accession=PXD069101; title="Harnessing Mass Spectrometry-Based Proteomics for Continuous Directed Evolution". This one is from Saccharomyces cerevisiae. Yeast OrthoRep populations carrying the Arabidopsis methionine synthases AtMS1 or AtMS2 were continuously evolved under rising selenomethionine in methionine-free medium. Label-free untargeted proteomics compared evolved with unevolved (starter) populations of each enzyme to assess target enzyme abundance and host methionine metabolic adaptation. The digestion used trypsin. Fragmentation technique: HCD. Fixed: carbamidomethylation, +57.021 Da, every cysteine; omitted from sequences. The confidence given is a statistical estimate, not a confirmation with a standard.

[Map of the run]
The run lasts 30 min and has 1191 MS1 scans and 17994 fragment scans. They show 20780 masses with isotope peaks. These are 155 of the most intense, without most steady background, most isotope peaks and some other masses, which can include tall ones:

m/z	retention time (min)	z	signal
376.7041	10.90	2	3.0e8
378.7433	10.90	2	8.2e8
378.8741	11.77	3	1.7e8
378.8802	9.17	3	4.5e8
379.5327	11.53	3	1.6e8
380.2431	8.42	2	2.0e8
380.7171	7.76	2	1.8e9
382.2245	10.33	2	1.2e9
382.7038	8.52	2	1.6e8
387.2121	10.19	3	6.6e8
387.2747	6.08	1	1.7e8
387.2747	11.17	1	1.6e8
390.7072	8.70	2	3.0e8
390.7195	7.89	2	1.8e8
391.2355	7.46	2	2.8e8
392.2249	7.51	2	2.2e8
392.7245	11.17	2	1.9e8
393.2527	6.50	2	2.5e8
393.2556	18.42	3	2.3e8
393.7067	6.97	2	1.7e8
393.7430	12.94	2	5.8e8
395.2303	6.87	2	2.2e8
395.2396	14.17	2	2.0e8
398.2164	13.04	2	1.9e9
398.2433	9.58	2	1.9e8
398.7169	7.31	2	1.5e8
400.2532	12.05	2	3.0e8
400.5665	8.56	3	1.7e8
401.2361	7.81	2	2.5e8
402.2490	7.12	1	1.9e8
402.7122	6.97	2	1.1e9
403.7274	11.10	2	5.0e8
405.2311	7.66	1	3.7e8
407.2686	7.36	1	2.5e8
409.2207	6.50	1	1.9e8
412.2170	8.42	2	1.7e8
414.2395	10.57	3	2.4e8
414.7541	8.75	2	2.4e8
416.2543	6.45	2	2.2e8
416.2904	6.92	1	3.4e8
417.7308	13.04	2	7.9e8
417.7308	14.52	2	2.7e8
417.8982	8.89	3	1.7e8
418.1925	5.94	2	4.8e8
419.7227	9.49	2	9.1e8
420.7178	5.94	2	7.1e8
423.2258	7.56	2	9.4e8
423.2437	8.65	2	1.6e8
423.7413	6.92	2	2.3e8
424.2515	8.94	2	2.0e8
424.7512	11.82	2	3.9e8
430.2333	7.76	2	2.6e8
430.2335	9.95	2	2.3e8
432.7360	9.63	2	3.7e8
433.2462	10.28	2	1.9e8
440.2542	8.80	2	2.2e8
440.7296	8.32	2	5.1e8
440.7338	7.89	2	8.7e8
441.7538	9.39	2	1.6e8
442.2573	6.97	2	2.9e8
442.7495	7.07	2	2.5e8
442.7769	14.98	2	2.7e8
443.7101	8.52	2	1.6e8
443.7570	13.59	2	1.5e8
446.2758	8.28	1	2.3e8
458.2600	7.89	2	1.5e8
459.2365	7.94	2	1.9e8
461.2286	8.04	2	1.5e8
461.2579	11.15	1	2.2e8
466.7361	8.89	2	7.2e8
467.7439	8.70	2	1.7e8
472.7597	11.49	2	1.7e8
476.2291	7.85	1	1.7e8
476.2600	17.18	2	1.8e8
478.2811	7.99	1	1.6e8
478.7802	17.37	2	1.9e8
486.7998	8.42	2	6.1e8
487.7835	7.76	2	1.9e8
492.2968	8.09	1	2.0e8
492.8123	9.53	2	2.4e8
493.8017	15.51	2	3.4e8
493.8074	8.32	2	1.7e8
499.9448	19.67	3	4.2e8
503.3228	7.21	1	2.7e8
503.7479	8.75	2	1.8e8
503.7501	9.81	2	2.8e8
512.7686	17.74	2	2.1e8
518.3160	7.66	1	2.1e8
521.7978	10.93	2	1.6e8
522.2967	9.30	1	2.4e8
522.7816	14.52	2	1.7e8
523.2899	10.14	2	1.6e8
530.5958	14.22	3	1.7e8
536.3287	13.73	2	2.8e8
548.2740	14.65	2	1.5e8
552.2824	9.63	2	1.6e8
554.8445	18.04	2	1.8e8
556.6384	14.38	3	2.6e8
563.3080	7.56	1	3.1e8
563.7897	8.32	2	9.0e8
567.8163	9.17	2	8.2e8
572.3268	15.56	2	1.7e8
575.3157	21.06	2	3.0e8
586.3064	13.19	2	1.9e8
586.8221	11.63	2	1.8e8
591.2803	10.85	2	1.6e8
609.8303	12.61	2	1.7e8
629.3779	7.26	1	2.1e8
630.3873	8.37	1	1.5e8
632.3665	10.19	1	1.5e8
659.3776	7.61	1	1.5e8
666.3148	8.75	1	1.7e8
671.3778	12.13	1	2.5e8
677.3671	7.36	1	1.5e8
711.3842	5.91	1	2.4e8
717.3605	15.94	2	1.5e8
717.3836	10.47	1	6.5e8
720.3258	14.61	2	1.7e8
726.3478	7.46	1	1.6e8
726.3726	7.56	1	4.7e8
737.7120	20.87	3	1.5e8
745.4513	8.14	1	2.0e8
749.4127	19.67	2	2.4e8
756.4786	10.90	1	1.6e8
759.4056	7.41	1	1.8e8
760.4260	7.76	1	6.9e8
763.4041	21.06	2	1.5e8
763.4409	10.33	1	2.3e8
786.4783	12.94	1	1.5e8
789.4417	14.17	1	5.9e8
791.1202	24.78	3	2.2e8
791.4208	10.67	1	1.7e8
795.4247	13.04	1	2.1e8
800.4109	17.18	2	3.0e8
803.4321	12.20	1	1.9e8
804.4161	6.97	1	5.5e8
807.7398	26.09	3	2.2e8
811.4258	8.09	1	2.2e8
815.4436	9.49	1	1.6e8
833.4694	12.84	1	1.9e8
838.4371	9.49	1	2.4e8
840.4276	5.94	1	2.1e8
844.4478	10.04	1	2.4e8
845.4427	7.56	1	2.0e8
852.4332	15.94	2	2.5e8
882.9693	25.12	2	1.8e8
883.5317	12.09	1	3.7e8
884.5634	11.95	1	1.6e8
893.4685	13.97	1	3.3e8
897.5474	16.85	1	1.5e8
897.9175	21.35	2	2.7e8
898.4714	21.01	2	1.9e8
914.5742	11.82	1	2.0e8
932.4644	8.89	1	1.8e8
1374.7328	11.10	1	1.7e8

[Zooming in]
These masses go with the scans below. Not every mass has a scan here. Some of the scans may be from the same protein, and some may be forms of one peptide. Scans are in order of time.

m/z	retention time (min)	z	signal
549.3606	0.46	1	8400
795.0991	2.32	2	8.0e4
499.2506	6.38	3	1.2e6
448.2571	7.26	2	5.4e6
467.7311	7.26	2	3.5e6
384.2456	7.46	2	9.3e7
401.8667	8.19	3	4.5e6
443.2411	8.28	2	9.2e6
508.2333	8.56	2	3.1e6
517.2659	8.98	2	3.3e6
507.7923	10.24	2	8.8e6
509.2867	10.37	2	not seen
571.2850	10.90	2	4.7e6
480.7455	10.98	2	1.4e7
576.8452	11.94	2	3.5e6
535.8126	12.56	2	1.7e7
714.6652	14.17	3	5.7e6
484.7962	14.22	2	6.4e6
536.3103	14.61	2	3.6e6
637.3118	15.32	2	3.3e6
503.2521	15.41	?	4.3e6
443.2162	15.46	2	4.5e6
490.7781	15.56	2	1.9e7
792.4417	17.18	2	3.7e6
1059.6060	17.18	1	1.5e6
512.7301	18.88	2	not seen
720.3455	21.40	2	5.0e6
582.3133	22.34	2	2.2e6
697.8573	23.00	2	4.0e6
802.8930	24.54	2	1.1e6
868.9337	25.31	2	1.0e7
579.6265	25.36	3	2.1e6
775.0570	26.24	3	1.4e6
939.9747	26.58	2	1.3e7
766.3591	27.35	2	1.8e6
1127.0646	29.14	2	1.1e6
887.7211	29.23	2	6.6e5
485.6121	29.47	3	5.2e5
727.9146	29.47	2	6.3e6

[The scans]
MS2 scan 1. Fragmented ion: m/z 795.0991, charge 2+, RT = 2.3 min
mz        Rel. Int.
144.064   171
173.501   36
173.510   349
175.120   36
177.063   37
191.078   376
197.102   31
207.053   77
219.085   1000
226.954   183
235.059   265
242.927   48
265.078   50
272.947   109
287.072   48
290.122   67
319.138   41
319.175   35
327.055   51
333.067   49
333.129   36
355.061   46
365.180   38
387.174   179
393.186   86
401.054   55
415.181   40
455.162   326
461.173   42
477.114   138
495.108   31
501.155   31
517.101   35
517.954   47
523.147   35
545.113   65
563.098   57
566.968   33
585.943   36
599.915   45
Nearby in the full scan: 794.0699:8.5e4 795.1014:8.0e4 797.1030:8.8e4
Sequence: no confident match

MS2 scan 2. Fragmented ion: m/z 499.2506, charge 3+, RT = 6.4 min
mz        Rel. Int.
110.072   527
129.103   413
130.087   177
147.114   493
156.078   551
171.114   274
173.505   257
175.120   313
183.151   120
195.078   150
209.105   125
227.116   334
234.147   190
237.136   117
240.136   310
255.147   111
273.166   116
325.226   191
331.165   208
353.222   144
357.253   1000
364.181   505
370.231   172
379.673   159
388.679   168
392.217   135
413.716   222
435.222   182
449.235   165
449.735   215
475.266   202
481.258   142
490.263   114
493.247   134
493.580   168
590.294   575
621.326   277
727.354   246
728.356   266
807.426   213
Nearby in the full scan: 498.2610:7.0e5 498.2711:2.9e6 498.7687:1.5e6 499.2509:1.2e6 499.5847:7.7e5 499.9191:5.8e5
Sequence: GTAHNAHSVTQSASK - 0.90
Protein: Multifunctional protein URA2 (URA2, P07259)
Matched peaks: 147.114 = y1 | 234.147 = y2 | 392.217 = y4 | 621.326 = y6 | 807.426 = y8 | 388.679 = b8^2 | 129.103 = y1-H2O | 130.087 = y1-NH3 | 379.673 = b8-H2O^2 | 493.247 = p-H2O^3 | 493.580 = p-NH3^3 | 110.072 = imm(H)

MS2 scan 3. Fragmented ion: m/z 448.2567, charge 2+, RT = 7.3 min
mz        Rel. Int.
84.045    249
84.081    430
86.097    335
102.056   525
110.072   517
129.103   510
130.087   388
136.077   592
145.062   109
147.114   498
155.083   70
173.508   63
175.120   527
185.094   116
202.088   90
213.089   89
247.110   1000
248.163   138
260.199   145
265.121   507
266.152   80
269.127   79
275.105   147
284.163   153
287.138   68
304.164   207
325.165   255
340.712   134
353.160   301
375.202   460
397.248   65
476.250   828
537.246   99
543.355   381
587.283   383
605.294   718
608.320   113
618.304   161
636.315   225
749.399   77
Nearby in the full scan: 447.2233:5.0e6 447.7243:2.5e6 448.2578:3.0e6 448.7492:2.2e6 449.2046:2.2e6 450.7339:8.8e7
Sequence: SGAHPSVLK - 0.99
Protein: Pyrroline-5-carboxylate reductase (PRO3, P32263)
Matched peaks: 147.114 = y1 | 260.199 = y2 | 543.355 = y5 | 340.712 = y6^2 | 145.062 = b2 | 353.160 = b4 | 537.246 = b6 | 269.127 = b6^2 | 636.315 = b7 | 749.399 = b8 | 375.202 = b8^2 | 129.103 = y1-H2O | 130.087 = y1-NH3 | 618.304 = b7-H2O | 325.165 = a4 | 608.320 = a7 | 266.152 = internal PSV-H2O | 284.163 = internal PSV | 397.248 = internal PSVL | 84.081 = imm(K-NH3) | 86.097 = imm(L/I) | 110.072 = imm(H)

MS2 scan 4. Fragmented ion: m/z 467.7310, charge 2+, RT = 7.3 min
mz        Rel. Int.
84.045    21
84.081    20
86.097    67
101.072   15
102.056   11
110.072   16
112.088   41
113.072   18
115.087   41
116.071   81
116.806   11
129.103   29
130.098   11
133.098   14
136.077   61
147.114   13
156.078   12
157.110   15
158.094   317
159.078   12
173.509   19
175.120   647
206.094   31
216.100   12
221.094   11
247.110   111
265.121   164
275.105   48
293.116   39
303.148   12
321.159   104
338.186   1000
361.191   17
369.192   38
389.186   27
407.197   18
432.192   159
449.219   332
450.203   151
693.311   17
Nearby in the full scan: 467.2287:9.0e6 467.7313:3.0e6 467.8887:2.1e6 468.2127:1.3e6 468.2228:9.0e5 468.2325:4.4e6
Sequence: AGLTDDSQK - 0.90
Protein: Phospho-2-dehydro-3-deoxyheptonate aldolase, phenylalanine-inhibited (ARO3, P14843)
Matched peaks: 147.114 = y1 | 693.311 = y6 | 129.103 = y1-H2O | 101.072 = a2 | 84.045 = imm(Q-NH3) | 84.081 = imm(K-NH3) | 86.097 = imm(L/I)

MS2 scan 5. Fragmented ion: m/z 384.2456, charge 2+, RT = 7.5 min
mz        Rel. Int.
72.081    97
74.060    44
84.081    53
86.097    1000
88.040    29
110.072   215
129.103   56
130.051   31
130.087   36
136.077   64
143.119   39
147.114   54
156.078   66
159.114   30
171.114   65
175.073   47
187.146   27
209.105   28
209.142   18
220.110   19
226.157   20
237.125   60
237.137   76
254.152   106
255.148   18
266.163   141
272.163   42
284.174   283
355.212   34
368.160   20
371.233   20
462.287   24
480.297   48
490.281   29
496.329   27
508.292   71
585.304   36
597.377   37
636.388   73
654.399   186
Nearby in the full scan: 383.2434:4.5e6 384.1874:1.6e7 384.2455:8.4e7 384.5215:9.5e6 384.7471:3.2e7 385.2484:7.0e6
Sequence: IGTIVHK - 0.99
Protein: Small ribosomal subunit protein eS4B (RPS4B, P0CX36)
Matched peaks: 147.114 = y1 | 284.174 = y2 | 496.329 = y4 | 597.377 = y5 | 654.399 = y6 | 171.114 = b2 | 272.163 = b3 | 129.103 = y1-H2O | 130.087 = y1-NH3 | 266.163 = y2-H2O | 636.388 = y6-H2O | 254.152 = b3-H2O | 143.119 = a2 | 209.142 = internal VH-CO | 237.137 = internal VH | 371.233 = internal GTIV | 72.081 = imm(V) | 74.060 = imm(T) | 84.081 = imm(K-NH3) | 86.097 = imm(L/I) | 110.072 = imm(H)

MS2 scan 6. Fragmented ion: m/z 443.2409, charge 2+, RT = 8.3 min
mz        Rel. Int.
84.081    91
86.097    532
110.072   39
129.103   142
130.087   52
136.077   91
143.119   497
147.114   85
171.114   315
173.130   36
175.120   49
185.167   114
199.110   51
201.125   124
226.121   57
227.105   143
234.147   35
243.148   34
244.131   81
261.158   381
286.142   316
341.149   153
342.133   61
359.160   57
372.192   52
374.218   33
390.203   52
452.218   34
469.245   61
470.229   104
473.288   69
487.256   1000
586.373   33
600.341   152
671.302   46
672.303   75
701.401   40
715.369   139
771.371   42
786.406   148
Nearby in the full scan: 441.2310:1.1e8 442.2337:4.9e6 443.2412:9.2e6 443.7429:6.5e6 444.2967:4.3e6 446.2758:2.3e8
Sequence: VADIPENK - 0.99
Protein: Uncharacterized protein YMR315W (YMR315W, Q04869)
Matched peaks: 147.114 = y1 | 261.158 = y2 | 390.203 = y3 | 487.256 = y4 | 244.131 = y4^2 | 600.341 = y5 | 715.369 = y6 | 786.406 = y7 | 171.114 = b2 | 286.142 = b3 | 129.103 = y1-H2O | 130.087 = y1-NH3 | 243.148 = y2-H2O | 372.192 = y3-H2O | 469.245 = y4-H2O | 470.229 = y4-NH3 | 143.119 = a2 | 199.110 = internal PE-CO | 227.105 = internal PE | 341.149 = internal PEN | 84.081 = imm(K-NH3) | 86.097 = imm(L/I)
Probably co-isolated: ANDLVQAR, charge 2, m/z 443.74; its peaks: 175.120 = y1 | 374.218 = y3 | 473.288 = y4 | 586.373 = y5 | 701.401 = y6

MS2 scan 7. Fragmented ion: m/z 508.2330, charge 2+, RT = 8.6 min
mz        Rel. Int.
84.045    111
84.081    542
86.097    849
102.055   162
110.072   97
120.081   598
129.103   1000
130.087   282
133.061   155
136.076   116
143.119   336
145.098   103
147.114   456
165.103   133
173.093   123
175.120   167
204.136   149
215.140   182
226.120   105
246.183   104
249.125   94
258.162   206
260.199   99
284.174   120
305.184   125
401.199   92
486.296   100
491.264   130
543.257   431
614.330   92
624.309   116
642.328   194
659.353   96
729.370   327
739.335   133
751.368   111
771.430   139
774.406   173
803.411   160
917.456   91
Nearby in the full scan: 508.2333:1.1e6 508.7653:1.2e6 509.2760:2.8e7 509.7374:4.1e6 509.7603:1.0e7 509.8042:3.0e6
Sequence: TAETGYMSR - 0.90
Protein: DNA-directed RNA polymerase III subunit RPC1 (RPO31, P04051)
Matched peaks: 175.120 = y1 | 173.093 = b2 | 145.098 = a2 | 84.045 = imm(E-H2O) | 102.055 = imm(E) | 136.076 = imm(Y)

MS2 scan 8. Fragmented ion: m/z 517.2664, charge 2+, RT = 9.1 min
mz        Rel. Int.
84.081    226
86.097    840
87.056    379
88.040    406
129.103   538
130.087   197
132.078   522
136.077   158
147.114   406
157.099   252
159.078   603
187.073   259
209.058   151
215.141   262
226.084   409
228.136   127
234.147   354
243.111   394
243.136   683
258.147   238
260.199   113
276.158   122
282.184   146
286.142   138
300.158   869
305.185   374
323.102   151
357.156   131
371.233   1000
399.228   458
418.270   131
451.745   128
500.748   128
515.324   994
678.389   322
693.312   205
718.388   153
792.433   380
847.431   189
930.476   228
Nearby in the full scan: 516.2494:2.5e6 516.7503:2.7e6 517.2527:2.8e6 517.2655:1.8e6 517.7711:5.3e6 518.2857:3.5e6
Sequence: KKNEEEEK - 0.30; else NLLEDSTNK - 0.10
Another sequence also explains some of the peaks.
Protein: Mannosyltransferase regulator 4 (MNN4, P36044), if the peptide is right
Matched peaks for the leading candidate: 147.114 = y1 | 276.158 = y2 | 371.233 = b3 | 129.103 = y1-H2O | 130.087 = y1-NH3 | 258.147 = y2-H2O | 84.081 = imm(K-NH3) | 87.056 = imm(N)

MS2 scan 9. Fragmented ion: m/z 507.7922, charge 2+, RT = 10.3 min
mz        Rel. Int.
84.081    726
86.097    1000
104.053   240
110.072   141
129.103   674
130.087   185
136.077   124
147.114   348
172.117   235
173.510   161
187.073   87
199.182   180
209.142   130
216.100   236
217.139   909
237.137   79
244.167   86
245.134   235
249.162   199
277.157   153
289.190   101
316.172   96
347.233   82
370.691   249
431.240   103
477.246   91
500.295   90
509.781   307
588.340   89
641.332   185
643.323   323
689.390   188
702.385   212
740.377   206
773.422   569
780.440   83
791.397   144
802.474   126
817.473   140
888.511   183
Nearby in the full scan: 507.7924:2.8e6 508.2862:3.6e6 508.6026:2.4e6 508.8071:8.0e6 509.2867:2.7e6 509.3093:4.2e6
Sequence: QNLRDQIK - 0.60
Protein: DNA repair and recombination protein RAD26 (RAD26, P40352), if the peptide is right
Matched peaks: 147.114 = y1 | 129.103 = y1-H2O | 130.087 = y1-NH3 | 84.081 = imm(K-NH3) | 86.097 = imm(L/I)

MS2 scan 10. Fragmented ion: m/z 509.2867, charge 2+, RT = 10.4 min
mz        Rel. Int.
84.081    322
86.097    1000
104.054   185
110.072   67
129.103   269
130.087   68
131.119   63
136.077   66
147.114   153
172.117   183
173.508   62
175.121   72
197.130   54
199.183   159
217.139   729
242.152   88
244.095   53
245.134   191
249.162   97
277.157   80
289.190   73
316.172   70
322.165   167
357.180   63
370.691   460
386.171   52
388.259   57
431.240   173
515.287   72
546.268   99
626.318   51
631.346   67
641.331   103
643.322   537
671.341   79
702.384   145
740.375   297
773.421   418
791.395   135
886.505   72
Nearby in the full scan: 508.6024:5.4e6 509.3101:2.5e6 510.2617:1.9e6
Sequence: LLNDQISSK - 0.90
Protein: Vacuolar-sorting protein BRO1 (BRO1, P48582)
Matched peaks: 147.114 = y1 | 791.395 = y7 | 129.103 = y1-H2O | 130.087 = y1-NH3 | 199.183 = a2 | 84.081 = imm(K-NH3) | 86.097 = imm(L/I)

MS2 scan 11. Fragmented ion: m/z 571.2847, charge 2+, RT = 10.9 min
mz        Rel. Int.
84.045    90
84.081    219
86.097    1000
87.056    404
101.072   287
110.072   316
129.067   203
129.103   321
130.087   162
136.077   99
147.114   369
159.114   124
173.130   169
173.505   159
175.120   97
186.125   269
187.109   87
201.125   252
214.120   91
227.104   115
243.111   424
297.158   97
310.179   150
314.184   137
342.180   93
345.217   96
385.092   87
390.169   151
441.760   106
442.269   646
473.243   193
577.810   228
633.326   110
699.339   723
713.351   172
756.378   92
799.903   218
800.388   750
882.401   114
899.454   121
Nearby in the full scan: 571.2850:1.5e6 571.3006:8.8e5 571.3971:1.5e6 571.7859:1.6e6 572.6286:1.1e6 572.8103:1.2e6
Sequence: GANVTPEYYK - 0.99
Protein: Long-chain-fatty-acid--CoA ligase 1 (FAA1, P30624)
Matched peaks: 147.114 = y1 | 310.179 = y2 | 473.243 = y3 | 699.339 = y5 | 800.388 = y6 | 899.454 = y7 | 129.067 = b2 | 243.111 = b3 | 342.180 = b4 | 129.103 = y1-H2O | 130.087 = y1-NH3 | 101.072 = a2 | 314.184 = a4 | 390.169 = internal PEY | 84.045 = imm(E-H2O) | 84.081 = imm(K-NH3) | 87.056 = imm(N) | 136.077 = imm(Y)

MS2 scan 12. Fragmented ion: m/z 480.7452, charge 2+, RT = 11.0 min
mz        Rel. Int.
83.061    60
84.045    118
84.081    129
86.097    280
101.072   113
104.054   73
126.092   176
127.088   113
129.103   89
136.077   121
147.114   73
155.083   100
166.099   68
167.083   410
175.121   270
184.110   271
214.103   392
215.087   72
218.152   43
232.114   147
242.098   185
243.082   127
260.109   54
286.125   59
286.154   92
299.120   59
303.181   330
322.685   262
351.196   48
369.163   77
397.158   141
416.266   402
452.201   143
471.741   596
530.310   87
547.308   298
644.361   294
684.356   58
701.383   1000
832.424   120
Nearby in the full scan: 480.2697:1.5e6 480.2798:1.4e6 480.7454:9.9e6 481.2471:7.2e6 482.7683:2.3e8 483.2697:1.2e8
Sequence: QMGPMIQR - 0.99
Protein: Mitochondrial protein import protein MAS5 (YDJ1, P25491)
Matched peaks: 175.121 = y1 | 303.181 = y2 | 416.266 = y3 | 547.308 = y4 | 644.361 = y5 | 322.685 = y5^2 | 701.383 = y6 | 351.196 = y6^2 | 832.424 = y7 | 260.109 = b2 | 286.154 = y2-NH3 | 684.356 = y6-NH3 | 242.098 = b2-H2O | 243.082 = b2-NH3 | 299.120 = b3-H2O | 397.158 = b4-NH3 | 101.072 = a1 | 232.114 = a2 | 471.741 = p-H2O^2 | 127.088 = internal GP-CO | 155.083 = internal GP | 286.125 = internal MGP | 84.045 = imm(Q-NH3) | 86.097 = imm(L/I) | 104.054 = imm(M)

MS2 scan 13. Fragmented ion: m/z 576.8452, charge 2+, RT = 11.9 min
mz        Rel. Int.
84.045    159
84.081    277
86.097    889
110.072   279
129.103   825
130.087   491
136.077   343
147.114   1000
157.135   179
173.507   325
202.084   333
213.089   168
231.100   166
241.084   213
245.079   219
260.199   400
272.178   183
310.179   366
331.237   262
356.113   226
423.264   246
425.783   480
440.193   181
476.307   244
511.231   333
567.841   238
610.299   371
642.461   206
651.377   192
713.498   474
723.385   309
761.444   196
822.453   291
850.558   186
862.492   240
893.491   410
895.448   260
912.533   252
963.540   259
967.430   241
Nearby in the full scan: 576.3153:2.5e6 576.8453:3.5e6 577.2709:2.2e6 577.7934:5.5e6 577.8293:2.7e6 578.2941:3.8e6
Sequence: SNTHAVLVALK - 0.99
Protein: Proteasome subunit alpha type-6 (PRE5, P40302)
Matched peaks: 147.114 = y1 | 260.199 = y2 | 331.237 = y3 | 642.461 = y6 | 713.498 = y7 | 850.558 = y8 | 425.783 = y8^2 | 476.307 = y9^2 | 202.084 = b2 | 440.193 = b4 | 511.231 = b5 | 610.299 = b6 | 723.385 = b7 | 822.453 = b8 | 893.491 = b9 | 129.103 = y1-H2O | 130.087 = y1-NH3 | 567.841 = p-H2O^2 | 84.081 = imm(K-NH3) | 86.097 = imm(L/I) | 110.072 = imm(H)

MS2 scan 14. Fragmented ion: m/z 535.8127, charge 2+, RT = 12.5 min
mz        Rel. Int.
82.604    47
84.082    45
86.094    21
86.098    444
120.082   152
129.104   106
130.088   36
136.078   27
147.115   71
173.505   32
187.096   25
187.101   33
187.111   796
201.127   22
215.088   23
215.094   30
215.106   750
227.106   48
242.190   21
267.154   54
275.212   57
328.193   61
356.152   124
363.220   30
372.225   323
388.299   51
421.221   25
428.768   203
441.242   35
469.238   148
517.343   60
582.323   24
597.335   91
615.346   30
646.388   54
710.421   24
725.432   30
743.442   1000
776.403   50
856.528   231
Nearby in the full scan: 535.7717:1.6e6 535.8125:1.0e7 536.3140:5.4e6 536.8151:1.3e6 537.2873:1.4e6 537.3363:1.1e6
Sequence: DVLPEELKK - 0.99
Protein: Threonine synthase (THR4, P16120)
Matched peaks: 147.115 = y1 | 275.212 = y2 | 388.299 = y3 | 517.343 = y4 | 646.388 = y5 | 743.442 = y6 | 372.225 = y6^2 | 856.528 = y7 | 428.768 = y7^2 | 215.106 = b2 | 328.193 = b3 | 129.104 = y1-H2O | 130.088 = y1-NH3 | 725.432 = y6-H2O | 363.220 = y6-H2O^2 | 187.111 = a2 | 227.106 = internal PE | 242.190 = internal LK | 356.152 = internal PEE | 469.238 = internal LPEE | 597.335 = internal PEELK | 84.082 = imm(K-NH3) | 86.098 = imm(L/I)

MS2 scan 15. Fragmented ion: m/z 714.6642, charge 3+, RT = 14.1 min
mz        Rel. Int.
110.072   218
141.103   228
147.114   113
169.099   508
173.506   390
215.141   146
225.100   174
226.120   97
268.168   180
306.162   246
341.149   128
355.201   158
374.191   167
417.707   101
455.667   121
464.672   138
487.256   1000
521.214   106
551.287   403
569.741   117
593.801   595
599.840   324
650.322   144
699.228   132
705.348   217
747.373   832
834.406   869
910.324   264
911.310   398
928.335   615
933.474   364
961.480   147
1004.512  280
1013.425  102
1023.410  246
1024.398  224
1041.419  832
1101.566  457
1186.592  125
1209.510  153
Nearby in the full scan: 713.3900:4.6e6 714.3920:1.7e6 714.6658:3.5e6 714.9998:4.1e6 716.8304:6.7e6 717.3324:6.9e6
Sequence: QTHSDDEDLPAVSPYPNEK - 0.99
Protein: Saccharopine dehydrogenase [NAD(+), L-lysine-forming] (LYS1, P38998)
Matched peaks: 147.114 = y1 | 487.256 = y4 | 650.322 = y5 | 747.373 = y6 | 374.191 = y6^2 | 834.406 = y7 | 417.707 = y7^2 | 933.474 = y8 | 1004.512 = y9 | 1101.566 = y10 | 551.287 = y10^2 | 928.335 = b8 | 464.672 = b8^2 | 1041.419 = b9 | 521.214 = b9^2 | 569.741 = b10^2 | 1209.510 = b11 | 910.324 = b8-H2O | 911.310 = b8-NH3 | 455.667 = b8-H2O^2 | 1023.410 = b9-H2O | 1024.398 = b9-NH3 | 1013.425 = a9 | 141.103 = internal PA-CO | 169.099 = internal PA | 225.100 = internal HS | 268.168 = internal PAV | 341.149 = internal PNE | 355.201 = internal PAVS | 110.072 = imm(H)

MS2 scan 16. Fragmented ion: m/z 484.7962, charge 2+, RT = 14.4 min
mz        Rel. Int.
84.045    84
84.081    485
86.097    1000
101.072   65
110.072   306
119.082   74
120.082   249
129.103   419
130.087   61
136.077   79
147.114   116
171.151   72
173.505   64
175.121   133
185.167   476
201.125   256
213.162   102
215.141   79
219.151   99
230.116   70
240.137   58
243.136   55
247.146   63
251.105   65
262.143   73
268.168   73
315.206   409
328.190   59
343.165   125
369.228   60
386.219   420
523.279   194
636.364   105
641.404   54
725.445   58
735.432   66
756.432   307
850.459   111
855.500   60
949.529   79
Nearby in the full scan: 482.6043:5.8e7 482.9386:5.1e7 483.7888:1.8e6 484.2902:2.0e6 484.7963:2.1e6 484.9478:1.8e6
Sequence: LVDLNVPAK - 0.99
Protein: Pyruvate decarboxylase isozyme 1 (PDC1, P06169) (or a close relative)
Matched peaks: 147.114 = y1 | 315.206 = y3 | 641.404 = y6 | 756.432 = y7 | 855.500 = y8 | 213.162 = b2 | 328.190 = b3 | 129.103 = y1-H2O | 130.087 = y1-NH3 | 201.125 = y2-NH3 | 185.167 = a2 | 268.168 = internal VPA | 343.165 = internal DLN | 84.081 = imm(K-NH3) | 86.097 = imm(L/I)

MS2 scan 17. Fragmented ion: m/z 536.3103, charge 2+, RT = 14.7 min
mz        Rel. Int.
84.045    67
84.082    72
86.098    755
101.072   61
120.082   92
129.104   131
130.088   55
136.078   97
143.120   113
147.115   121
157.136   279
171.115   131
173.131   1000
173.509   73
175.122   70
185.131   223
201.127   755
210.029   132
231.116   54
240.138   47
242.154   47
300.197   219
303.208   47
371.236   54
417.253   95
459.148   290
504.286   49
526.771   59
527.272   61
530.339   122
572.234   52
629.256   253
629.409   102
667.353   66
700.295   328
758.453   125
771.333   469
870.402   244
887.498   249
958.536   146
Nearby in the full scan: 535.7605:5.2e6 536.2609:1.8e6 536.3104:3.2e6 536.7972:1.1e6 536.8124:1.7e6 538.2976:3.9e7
Sequence: LAEEVLNGVK - 0.99
Protein: Pyrroline-5-carboxylate reductase (PRO3, P32263)
Matched peaks: 147.115 = y1 | 303.208 = y3 | 417.253 = y4 | 530.339 = y5 | 629.409 = y6 | 758.453 = y7 | 887.498 = y8 | 958.536 = y9 | 185.131 = b2 | 129.104 = y1-H2O | 130.088 = y1-NH3 | 157.136 = a2 | 84.045 = imm(E-H2O) | 84.082 = imm(K-NH3) | 86.098 = imm(L/I)

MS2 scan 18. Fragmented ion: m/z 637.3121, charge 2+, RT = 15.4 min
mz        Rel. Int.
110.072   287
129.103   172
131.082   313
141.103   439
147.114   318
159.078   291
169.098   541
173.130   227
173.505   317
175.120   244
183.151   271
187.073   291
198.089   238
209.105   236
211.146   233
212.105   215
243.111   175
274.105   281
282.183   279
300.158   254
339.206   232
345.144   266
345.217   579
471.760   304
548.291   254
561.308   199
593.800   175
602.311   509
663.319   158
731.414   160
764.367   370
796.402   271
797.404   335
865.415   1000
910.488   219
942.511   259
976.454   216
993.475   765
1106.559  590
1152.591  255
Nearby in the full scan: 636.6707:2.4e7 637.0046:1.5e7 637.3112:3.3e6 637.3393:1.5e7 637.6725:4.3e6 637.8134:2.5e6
Sequence: ESDPNAVEWVK - 0.90
Protein: Adenylyl cyclase-associated protein (SRV2, P17555)
Matched peaks: 147.114 = y1 | 561.308 = y4 | 731.414 = y6 | 942.511 = y8 | 471.760 = y8^2 | 129.103 = y1-H2O

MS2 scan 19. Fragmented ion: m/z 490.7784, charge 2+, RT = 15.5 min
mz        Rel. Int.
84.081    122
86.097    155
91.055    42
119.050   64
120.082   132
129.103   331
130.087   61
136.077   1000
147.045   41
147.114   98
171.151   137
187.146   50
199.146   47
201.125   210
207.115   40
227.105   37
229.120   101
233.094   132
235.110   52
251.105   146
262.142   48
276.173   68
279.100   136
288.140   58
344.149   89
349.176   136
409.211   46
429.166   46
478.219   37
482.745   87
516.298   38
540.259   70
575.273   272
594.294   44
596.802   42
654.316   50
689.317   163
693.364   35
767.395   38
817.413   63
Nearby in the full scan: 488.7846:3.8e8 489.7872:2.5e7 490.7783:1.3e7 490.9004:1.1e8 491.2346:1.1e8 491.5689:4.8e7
Sequence: VVKNYETK - 0.80
Protein: AP-1-like transcription factor YAP5 (YAP5, P40574), if the peptide is right
Matched peaks: 147.114 = y1 | 540.259 = y4 | 654.316 = y5 | 199.146 = b2 | 129.103 = y1-H2O | 130.087 = y1-NH3 | 817.413 = b7-NH3 | 409.211 = b7-NH3^2 | 171.151 = a2 | 84.081 = imm(K-NH3) | 136.077 = imm(Y)

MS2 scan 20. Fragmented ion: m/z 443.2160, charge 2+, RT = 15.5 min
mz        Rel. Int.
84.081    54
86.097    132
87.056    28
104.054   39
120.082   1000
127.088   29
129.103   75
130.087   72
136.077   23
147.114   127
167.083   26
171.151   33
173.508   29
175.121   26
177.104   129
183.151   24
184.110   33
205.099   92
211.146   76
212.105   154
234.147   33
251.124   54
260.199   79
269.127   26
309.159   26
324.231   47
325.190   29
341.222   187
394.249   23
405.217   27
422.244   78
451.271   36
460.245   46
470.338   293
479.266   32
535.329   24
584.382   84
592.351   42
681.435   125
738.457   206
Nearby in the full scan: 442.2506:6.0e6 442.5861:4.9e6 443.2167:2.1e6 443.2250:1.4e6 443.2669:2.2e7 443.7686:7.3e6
Sequence: MFFPESK - 0.90
Protein: Glycerol-3-phosphate dehydrogenase [NAD(+)] 2, mitochondrial (GPD2, P41911)
Matched peaks: 147.114 = y1 | 234.147 = y2 | 460.245 = y4 | 129.103 = y1-H2O | 130.087 = y1-NH3 | 251.124 = a2 | 84.081 = imm(K-NH3) | 104.054 = imm(M) | 120.082 = imm(F)

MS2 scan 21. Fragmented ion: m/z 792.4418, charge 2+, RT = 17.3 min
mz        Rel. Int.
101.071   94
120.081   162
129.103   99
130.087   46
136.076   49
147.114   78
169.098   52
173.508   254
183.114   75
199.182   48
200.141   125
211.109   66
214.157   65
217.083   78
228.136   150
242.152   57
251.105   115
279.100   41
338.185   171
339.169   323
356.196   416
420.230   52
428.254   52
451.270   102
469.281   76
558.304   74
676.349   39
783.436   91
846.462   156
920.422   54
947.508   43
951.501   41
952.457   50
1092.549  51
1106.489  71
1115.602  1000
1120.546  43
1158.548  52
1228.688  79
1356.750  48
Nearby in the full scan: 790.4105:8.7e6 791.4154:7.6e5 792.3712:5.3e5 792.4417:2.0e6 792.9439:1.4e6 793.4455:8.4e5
Sequence: QVQIPATPTSLETAK - 0.90
Protein: Phospho-2-dehydro-3-deoxyheptonate aldolase, tyrosine-inhibited (ARO4, P32449)
Matched peaks: 147.114 = y1 | 846.462 = y8 | 947.508 = y9 | 1115.602 = y11 | 558.304 = y11^2 | 1228.688 = y12 | 1356.750 = y13 | 228.136 = b2 | 356.196 = b3 | 469.281 = b4 | 129.103 = y1-H2O | 130.087 = y1-NH3 | 211.109 = b2-NH3 | 338.185 = b3-H2O | 339.169 = b3-NH3 | 451.270 = b4-H2O | 101.071 = a1 | 200.141 = a2 | 783.436 = p-H2O^2 | 169.098 = internal PA | 214.157 = internal QI-CO | 242.152 = internal QI

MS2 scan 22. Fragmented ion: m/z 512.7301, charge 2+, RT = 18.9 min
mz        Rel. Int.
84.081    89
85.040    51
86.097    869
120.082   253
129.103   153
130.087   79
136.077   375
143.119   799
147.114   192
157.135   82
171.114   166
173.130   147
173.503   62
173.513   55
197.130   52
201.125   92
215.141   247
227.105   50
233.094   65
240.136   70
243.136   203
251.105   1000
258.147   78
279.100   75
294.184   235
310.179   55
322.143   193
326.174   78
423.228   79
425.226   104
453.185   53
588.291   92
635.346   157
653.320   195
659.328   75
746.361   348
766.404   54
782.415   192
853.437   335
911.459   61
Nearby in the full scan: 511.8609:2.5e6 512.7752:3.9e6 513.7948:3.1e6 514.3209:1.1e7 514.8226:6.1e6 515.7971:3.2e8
Sequence: DYSAYMFK - 0.99
Protein: Glyceraldehyde-3-phosphate dehydrogenase 2 (TDH2, P00358)
Matched peaks: 147.114 = y1 | 294.184 = y2 | 425.226 = y3 | 588.291 = y4 | 659.328 = y5 | 746.361 = y6 | 279.100 = b2 | 129.103 = y1-H2O | 130.087 = y1-NH3 | 251.105 = a2 | 322.143 = internal YSA | 453.185 = internal SAYM | 84.081 = imm(K-NH3) | 120.082 = imm(F) | 136.077 = imm(Y)

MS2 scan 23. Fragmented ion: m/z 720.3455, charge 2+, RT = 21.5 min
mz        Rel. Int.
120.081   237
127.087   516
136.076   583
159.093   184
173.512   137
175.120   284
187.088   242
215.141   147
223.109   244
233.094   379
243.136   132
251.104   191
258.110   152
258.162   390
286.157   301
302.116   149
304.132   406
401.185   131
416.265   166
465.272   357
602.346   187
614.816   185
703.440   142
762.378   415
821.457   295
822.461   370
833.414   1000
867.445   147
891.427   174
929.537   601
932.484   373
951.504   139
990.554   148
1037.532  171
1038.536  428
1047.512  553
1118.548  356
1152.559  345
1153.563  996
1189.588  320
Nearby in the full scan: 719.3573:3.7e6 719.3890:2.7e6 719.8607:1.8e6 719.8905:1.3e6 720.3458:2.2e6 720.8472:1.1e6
Sequence: YSAADVACWGALR - 0.99
Protein: Glutamate--tRNA ligase, cytoplasmic (GUS1, P46655)
Matched peaks: 175.120 = y1 | 416.265 = y4 | 602.346 = y5 | 762.378 = y6 | 833.414 = y7 | 932.484 = y8 | 1047.512 = y9 | 1118.548 = y10 | 1189.588 = y11 | 251.104 = b2 | 233.094 = b2-H2O | 304.132 = b3-H2O | 223.109 = a2 | 258.110 = internal AAD | 136.076 = imm(Y) | 159.093 = imm(W)

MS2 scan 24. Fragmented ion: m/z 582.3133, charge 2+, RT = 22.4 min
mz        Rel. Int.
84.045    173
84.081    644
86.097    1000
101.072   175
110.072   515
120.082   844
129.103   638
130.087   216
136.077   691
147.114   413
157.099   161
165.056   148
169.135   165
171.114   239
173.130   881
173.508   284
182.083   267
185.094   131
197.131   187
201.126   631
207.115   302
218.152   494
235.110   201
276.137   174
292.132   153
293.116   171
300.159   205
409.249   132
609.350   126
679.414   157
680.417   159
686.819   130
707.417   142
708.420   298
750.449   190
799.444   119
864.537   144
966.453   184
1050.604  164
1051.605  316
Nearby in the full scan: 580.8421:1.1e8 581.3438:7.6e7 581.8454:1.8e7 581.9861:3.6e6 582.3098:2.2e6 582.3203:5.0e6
Sequence: VPPTIAQFQY - 0.55
Protein: Large ribosomal subunit protein eL8B (RPL8B, P29453) (or a close relative), if the peptide is right
Matched peaks: 182.083 = y1 | 197.131 = b2 | 707.417 = b7 | 293.116 = y2-NH3 | 169.135 = a2 | 679.414 = a7 | 84.045 = imm(Q-NH3) | 86.097 = imm(L/I) | 101.072 = imm(Q) | 120.082 = imm(F) | 136.077 = imm(Y)

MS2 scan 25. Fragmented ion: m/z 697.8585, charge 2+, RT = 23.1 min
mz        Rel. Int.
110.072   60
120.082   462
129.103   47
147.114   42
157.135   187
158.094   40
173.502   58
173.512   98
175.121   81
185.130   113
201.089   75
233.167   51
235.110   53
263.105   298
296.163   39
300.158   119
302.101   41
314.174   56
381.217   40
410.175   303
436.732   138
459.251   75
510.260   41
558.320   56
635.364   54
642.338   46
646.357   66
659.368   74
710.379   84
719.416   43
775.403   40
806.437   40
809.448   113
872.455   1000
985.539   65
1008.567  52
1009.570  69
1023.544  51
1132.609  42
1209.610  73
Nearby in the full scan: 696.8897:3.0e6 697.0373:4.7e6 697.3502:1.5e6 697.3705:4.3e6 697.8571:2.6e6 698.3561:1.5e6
Sequence: FDFLPETEQIR - 0.99
Protein: Malate synthase 2 (DAL7, P21826)
Matched peaks: 175.121 = y1 | 646.357 = y5 | 775.403 = y6 | 872.455 = y7 | 436.732 = y7^2 | 985.539 = y8 | 1132.609 = y9 | 263.105 = b2 | 410.175 = b3 | 158.094 = y1-NH3 | 235.110 = a2 | 120.082 = imm(F)

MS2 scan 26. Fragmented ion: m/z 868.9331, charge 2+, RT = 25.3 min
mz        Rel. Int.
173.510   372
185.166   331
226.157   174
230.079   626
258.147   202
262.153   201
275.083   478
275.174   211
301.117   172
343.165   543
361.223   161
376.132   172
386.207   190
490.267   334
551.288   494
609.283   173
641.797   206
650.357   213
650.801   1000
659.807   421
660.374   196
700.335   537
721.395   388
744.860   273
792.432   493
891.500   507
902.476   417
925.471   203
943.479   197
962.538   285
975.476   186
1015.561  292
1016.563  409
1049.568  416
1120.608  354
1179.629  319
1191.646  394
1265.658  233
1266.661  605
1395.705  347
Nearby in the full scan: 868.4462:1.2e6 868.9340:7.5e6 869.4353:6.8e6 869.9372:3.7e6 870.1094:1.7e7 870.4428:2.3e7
Sequence: NDLESYLNQAVEVSR - 0.99
Protein: Multifunctional protein URA2 (URA2, P07259)
Matched peaks: 262.153 = y2 | 361.223 = y3 | 490.267 = y4 | 660.374 = y6 | 902.476 = y8 | 1015.561 = y9 | 1265.658 = y11 | 230.079 = b2 | 343.165 = b3 | 386.207 = y7-NH3^2

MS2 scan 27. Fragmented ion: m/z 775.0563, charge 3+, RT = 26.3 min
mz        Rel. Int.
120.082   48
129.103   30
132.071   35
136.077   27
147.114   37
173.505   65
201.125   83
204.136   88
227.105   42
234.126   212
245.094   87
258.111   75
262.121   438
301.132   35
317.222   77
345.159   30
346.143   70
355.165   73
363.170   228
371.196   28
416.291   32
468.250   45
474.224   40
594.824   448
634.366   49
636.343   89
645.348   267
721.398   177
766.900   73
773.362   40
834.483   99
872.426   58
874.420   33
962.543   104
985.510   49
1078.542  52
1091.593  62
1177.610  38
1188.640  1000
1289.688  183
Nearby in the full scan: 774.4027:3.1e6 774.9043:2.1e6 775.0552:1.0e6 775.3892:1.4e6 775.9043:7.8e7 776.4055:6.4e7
Sequence: DLQDTFYIKDPLTADLPDDK - 0.60
Protein: Phenylalanine--tRNA ligase alpha subunit (FRS2, P15625), if the peptide is right
Matched peaks: 147.114 = y1 | 474.224 = y4 | 773.362 = y7 | 874.420 = y8 | 129.103 = y1-H2O | 766.900 = b13-H2O^2 | 201.125 = a2 | 120.082 = imm(F) | 136.077 = imm(Y)

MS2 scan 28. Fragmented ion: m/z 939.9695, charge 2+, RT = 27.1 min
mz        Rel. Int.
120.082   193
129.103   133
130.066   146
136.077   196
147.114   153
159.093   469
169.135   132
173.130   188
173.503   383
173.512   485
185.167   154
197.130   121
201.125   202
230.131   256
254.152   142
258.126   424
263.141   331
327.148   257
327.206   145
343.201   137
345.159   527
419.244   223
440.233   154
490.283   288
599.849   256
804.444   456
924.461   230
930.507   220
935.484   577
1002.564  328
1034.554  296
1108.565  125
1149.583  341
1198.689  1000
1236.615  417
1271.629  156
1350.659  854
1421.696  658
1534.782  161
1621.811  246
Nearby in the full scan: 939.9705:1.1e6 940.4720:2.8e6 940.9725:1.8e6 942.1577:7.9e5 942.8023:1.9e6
Sequence: WASLANSDVMSNIARPF - 0.99
Protein: Elongation factor 1-gamma 2 (TEF4, P36008)
Matched peaks: 263.141 = y2 | 419.244 = y3 | 490.283 = y4 | 804.444 = y7 | 935.484 = y8 | 1034.554 = y9 | 1149.583 = y10 | 1236.615 = y11 | 1350.659 = y12 | 1421.696 = y13 | 1534.782 = y14 | 1621.811 = y15 | 258.126 = b2 | 345.159 = b3 | 327.148 = b3-H2O | 440.233 = b4-H2O | 230.131 = a2 | 173.130 = internal SL-CO | 201.125 = internal SL | 343.201 = internal ASLA | 120.082 = imm(F) | 159.093 = imm(W)

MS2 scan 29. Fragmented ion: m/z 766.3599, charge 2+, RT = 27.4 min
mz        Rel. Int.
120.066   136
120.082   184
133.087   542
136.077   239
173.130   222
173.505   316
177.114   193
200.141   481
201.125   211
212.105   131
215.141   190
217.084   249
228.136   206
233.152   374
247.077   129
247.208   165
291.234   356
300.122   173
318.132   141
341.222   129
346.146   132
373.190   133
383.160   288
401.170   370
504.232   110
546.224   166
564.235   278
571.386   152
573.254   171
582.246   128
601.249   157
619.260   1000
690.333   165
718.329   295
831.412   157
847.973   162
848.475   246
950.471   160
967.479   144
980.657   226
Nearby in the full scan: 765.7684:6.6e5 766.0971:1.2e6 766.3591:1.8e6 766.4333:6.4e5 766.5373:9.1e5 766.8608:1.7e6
Sequence: TDTTYPAGFMDVIT - 0.90
Protein: Small ribosomal subunit protein eS4B (RPS4B, P0CX36)
Matched peaks: 120.066 = y1 | 233.152 = y2 | 950.471 = y9 | 217.084 = b2 | 318.132 = b3 | 582.246 = b5 | 215.141 = y2-H2O | 300.122 = b3-H2O | 401.170 = b4-H2O | 564.235 = b5-H2O | 346.146 = internal MDV | 373.190 = internal PAGF | 504.232 = internal PAGFM | 619.260 = internal PAGFMD | 120.082 = imm(F) | 136.077 = imm(Y)

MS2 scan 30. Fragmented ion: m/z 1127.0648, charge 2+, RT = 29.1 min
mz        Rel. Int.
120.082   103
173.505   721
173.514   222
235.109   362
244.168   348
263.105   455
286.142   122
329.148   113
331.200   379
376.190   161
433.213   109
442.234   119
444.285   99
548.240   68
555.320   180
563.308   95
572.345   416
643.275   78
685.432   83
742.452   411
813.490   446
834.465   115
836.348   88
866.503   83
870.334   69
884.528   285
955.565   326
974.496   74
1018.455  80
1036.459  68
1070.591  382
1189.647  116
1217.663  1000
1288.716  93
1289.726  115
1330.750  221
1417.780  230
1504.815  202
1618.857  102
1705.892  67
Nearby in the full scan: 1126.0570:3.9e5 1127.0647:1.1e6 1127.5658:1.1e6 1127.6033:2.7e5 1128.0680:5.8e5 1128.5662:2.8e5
Sequence: DFLGDSNSSIFDAAAGIQLSPK - 0.99
Protein: Glyceraldehyde-3-phosphate dehydrogenase 2 (TDH2, P00358)
Matched peaks: 244.168 = y2 | 331.200 = y3 | 444.285 = y4 | 572.345 = y5 | 685.432 = y6 | 742.452 = y7 | 813.490 = y8 | 884.528 = y9 | 955.565 = y10 | 1070.591 = y11 | 1217.663 = y12 | 1330.750 = y13 | 1417.780 = y14 | 1504.815 = y15 | 1618.857 = y16 | 1705.892 = y17 | 263.105 = b2 | 376.190 = b3 | 433.213 = b4 | 548.240 = b5 | 836.348 = b8 | 1036.459 = b10 | 555.320 = y5-NH3 | 1018.455 = b10-H2O | 235.109 = a2 | 286.142 = internal LGD | 329.148 = internal DAAA | 120.082 = imm(F)

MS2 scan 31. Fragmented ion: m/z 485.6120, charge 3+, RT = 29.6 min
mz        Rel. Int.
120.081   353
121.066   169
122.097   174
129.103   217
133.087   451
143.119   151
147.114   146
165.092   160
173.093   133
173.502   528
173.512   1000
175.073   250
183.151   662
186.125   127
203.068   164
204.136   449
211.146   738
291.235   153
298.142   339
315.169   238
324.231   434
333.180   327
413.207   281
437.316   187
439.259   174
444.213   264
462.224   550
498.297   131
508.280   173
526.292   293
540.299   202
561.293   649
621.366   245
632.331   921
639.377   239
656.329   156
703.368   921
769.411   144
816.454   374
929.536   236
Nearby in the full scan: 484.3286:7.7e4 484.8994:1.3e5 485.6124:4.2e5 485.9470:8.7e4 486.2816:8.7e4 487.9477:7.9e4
Sequence: DSLPLLLAAVEEGK - 0.99
Protein: Multifunctional protein URA2 (URA2, P07259)
Matched peaks: 147.114 = y1 | 204.136 = y2 | 333.180 = y3 | 462.224 = y4 | 561.293 = y5 | 632.331 = y6 | 703.368 = y7 | 816.454 = y8 | 929.536 = y9 | 203.068 = b2 | 413.207 = b4 | 526.292 = b5 | 639.377 = b6 | 129.103 = y1-H2O | 186.125 = y2-H2O | 315.169 = y3-H2O | 444.213 = y4-H2O | 298.142 = b3-H2O | 508.280 = b5-H2O | 621.366 = b6-H2O | 175.073 = a2 | 498.297 = a5 | 183.151 = internal LP-CO | 211.146 = internal LP | 324.231 = internal LPL | 437.316 = internal LPLL

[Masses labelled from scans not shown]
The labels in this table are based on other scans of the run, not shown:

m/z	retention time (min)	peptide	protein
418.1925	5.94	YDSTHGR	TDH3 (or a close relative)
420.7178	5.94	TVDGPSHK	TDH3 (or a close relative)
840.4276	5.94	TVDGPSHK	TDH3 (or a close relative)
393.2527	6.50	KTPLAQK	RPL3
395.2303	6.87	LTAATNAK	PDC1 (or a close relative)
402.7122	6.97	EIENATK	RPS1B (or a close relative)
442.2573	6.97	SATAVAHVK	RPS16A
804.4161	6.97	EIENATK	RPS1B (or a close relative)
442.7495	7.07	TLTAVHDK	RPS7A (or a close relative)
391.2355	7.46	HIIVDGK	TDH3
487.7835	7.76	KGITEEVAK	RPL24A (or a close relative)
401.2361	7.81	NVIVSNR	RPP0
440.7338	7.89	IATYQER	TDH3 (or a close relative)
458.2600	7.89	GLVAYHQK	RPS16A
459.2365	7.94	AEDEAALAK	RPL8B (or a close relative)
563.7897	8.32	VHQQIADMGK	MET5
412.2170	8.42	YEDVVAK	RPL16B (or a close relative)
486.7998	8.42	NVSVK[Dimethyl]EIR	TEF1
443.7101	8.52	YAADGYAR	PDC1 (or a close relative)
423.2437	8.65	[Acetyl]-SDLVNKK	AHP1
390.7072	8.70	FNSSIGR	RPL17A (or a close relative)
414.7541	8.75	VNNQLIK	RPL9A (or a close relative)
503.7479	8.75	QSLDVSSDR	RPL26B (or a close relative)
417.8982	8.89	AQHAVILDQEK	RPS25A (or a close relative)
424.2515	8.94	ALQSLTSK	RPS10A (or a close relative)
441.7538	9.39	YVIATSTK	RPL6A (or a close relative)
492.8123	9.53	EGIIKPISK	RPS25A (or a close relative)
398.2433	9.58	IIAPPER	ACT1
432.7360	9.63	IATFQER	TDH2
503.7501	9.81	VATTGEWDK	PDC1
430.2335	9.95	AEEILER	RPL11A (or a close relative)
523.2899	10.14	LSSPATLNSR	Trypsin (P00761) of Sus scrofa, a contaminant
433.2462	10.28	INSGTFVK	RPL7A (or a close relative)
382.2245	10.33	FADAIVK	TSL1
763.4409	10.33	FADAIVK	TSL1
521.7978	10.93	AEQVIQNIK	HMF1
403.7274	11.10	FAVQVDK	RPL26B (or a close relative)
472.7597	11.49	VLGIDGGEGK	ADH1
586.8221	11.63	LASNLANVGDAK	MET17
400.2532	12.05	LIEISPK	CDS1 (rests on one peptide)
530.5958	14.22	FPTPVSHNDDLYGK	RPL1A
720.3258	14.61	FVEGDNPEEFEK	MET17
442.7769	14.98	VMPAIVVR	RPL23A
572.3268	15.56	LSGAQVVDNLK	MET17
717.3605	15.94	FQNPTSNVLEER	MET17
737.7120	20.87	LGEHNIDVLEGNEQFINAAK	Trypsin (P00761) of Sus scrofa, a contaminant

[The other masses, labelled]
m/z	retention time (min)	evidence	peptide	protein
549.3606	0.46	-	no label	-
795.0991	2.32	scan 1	no label	-
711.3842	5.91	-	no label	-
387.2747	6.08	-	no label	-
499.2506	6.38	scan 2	GTAHNAHSVTQSASK	URA2
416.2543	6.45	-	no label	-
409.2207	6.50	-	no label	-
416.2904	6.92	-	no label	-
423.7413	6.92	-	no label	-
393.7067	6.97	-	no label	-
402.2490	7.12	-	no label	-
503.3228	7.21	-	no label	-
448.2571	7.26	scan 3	SGAHPSVLK	PRO3
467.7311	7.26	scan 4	AGLTDDSQK	ARO3
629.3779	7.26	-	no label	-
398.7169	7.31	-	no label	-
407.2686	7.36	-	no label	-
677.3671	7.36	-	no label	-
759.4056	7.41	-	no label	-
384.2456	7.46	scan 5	IGTIVHK	RPS4B
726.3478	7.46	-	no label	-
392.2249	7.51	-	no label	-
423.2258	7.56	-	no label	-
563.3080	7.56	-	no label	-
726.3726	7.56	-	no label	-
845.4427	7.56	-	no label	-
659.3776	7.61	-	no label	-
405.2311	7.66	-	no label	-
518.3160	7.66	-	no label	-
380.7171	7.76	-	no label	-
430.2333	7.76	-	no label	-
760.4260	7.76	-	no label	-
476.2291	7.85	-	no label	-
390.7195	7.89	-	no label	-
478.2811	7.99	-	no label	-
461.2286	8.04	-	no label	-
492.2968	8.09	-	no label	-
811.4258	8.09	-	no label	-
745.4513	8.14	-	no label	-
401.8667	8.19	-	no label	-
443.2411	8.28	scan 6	VADIPENK	YMR315W
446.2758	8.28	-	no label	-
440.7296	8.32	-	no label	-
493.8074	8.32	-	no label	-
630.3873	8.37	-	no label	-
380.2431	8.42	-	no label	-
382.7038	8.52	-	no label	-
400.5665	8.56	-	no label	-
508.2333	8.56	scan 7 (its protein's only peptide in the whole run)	TAETGYMSR	RPO31 (rests on one peptide)
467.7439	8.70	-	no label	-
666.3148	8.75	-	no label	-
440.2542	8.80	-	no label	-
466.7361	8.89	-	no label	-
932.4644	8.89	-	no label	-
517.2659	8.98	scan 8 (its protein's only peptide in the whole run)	KKNEEEEK (only a guess)	MNN4, if the peptide is right (rests on one peptide)
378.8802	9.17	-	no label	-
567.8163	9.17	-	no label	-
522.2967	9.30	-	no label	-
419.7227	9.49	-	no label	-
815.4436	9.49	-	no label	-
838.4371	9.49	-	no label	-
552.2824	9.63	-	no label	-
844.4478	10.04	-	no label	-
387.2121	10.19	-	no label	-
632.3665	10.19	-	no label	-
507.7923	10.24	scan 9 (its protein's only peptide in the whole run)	QNLRDQIK (uncertain)	RAD26, if the peptide is right (rests on one peptide)
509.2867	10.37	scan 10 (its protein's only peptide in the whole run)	LLNDQISSK	BRO1 (rests on one peptide)
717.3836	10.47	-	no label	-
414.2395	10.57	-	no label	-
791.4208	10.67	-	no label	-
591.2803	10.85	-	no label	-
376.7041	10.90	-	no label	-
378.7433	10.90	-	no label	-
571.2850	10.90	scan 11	GANVTPEYYK	FAA1
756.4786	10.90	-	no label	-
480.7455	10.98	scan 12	QMGPMIQR	YDJ1
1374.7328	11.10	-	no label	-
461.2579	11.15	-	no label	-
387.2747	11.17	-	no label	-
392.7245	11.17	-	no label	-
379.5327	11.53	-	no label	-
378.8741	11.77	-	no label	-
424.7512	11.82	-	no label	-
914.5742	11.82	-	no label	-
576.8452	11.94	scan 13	SNTHAVLVALK	PRE5
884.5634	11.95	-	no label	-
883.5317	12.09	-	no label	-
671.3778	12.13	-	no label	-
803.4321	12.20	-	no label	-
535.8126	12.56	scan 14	DVLPEELKK	THR4
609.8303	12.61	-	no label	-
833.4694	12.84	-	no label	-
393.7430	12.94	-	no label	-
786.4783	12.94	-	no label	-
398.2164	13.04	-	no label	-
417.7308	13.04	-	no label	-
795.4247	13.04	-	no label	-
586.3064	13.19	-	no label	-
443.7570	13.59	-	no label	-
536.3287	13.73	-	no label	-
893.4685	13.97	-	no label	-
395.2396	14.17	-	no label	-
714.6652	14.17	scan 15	QTHSDDEDLPAVSPYPNEK	LYS1
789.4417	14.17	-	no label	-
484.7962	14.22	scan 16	LVDLNVPAK	PDC1 (or a close relative)
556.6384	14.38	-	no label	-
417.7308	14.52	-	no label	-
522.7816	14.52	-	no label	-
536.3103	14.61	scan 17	LAEEVLNGVK	PRO3
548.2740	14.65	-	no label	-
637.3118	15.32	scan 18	ESDPNAVEWVK	SRV2
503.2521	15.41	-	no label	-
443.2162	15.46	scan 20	MFFPESK	GPD2
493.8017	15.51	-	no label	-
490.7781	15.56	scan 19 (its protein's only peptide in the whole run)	VVKNYETK (uncertain)	YAP5, if the peptide is right (rests on one peptide)
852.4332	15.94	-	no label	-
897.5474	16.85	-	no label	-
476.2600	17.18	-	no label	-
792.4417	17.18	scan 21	QVQIPATPTSLETAK	ARO4
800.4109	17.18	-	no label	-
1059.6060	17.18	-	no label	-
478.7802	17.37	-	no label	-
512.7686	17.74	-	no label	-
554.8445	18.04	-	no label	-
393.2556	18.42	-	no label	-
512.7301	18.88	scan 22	DYSAYMFK	TDH2
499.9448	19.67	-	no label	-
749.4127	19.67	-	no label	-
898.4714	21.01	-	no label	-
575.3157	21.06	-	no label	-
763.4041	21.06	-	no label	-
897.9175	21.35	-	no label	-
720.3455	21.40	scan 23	YSAADVACWGALR	GUS1
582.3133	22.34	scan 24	VPPTIAQFQY (uncertain)	RPL8B (or a close relative), if the peptide is right
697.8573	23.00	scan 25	FDFLPETEQIR	DAL7
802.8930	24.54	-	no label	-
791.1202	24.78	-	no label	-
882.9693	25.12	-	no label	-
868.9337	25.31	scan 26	NDLESYLNQAVEVSR	URA2
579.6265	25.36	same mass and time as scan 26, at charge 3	NDLESYLNQAVEVSR	URA2
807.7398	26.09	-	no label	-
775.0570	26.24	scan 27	DLQDTFYIKDPLTADLPDDK (uncertain)	FRS2, if the peptide is right
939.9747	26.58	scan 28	WASLANSDVMSNIARPF	TEF4
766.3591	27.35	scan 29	TDTTYPAGFMDVIT	RPS4B
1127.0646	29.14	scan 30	DFLGDSNSSIFDAAAGIQLSPK	TDH2
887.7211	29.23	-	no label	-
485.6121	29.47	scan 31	DSLPLLLAAVEEGK	URA2
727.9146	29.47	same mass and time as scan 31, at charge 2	DSLPLLLAAVEEGK	URA2

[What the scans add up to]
- Scans 2, 26 and 31: 3 peptides of Multifunctional protein URA2 (URA2, P07259). These scans cover residues 1152-1166, 1584-1598 and 1742-1755 of its 2214 residues.
- Scans 3 and 17: 2 peptides of Pyrroline-5-carboxylate reductase (PRO3, P32263). These scans cover residues 94-103 and 233-241 of its 286 residues.
- Scans 5 and 29: 2 peptides of Small ribosomal subunit protein eS4B (RPS4B, P0CX36). These scans cover residues 78-91 and 192-198 of its 261 residues.
- Scans 22 and 30: 2 peptides of Glyceraldehyde-3-phosphate dehydrogenase 2 (TDH2, P00358). These scans cover residues 39-46 and 283-304 of its 332 residues.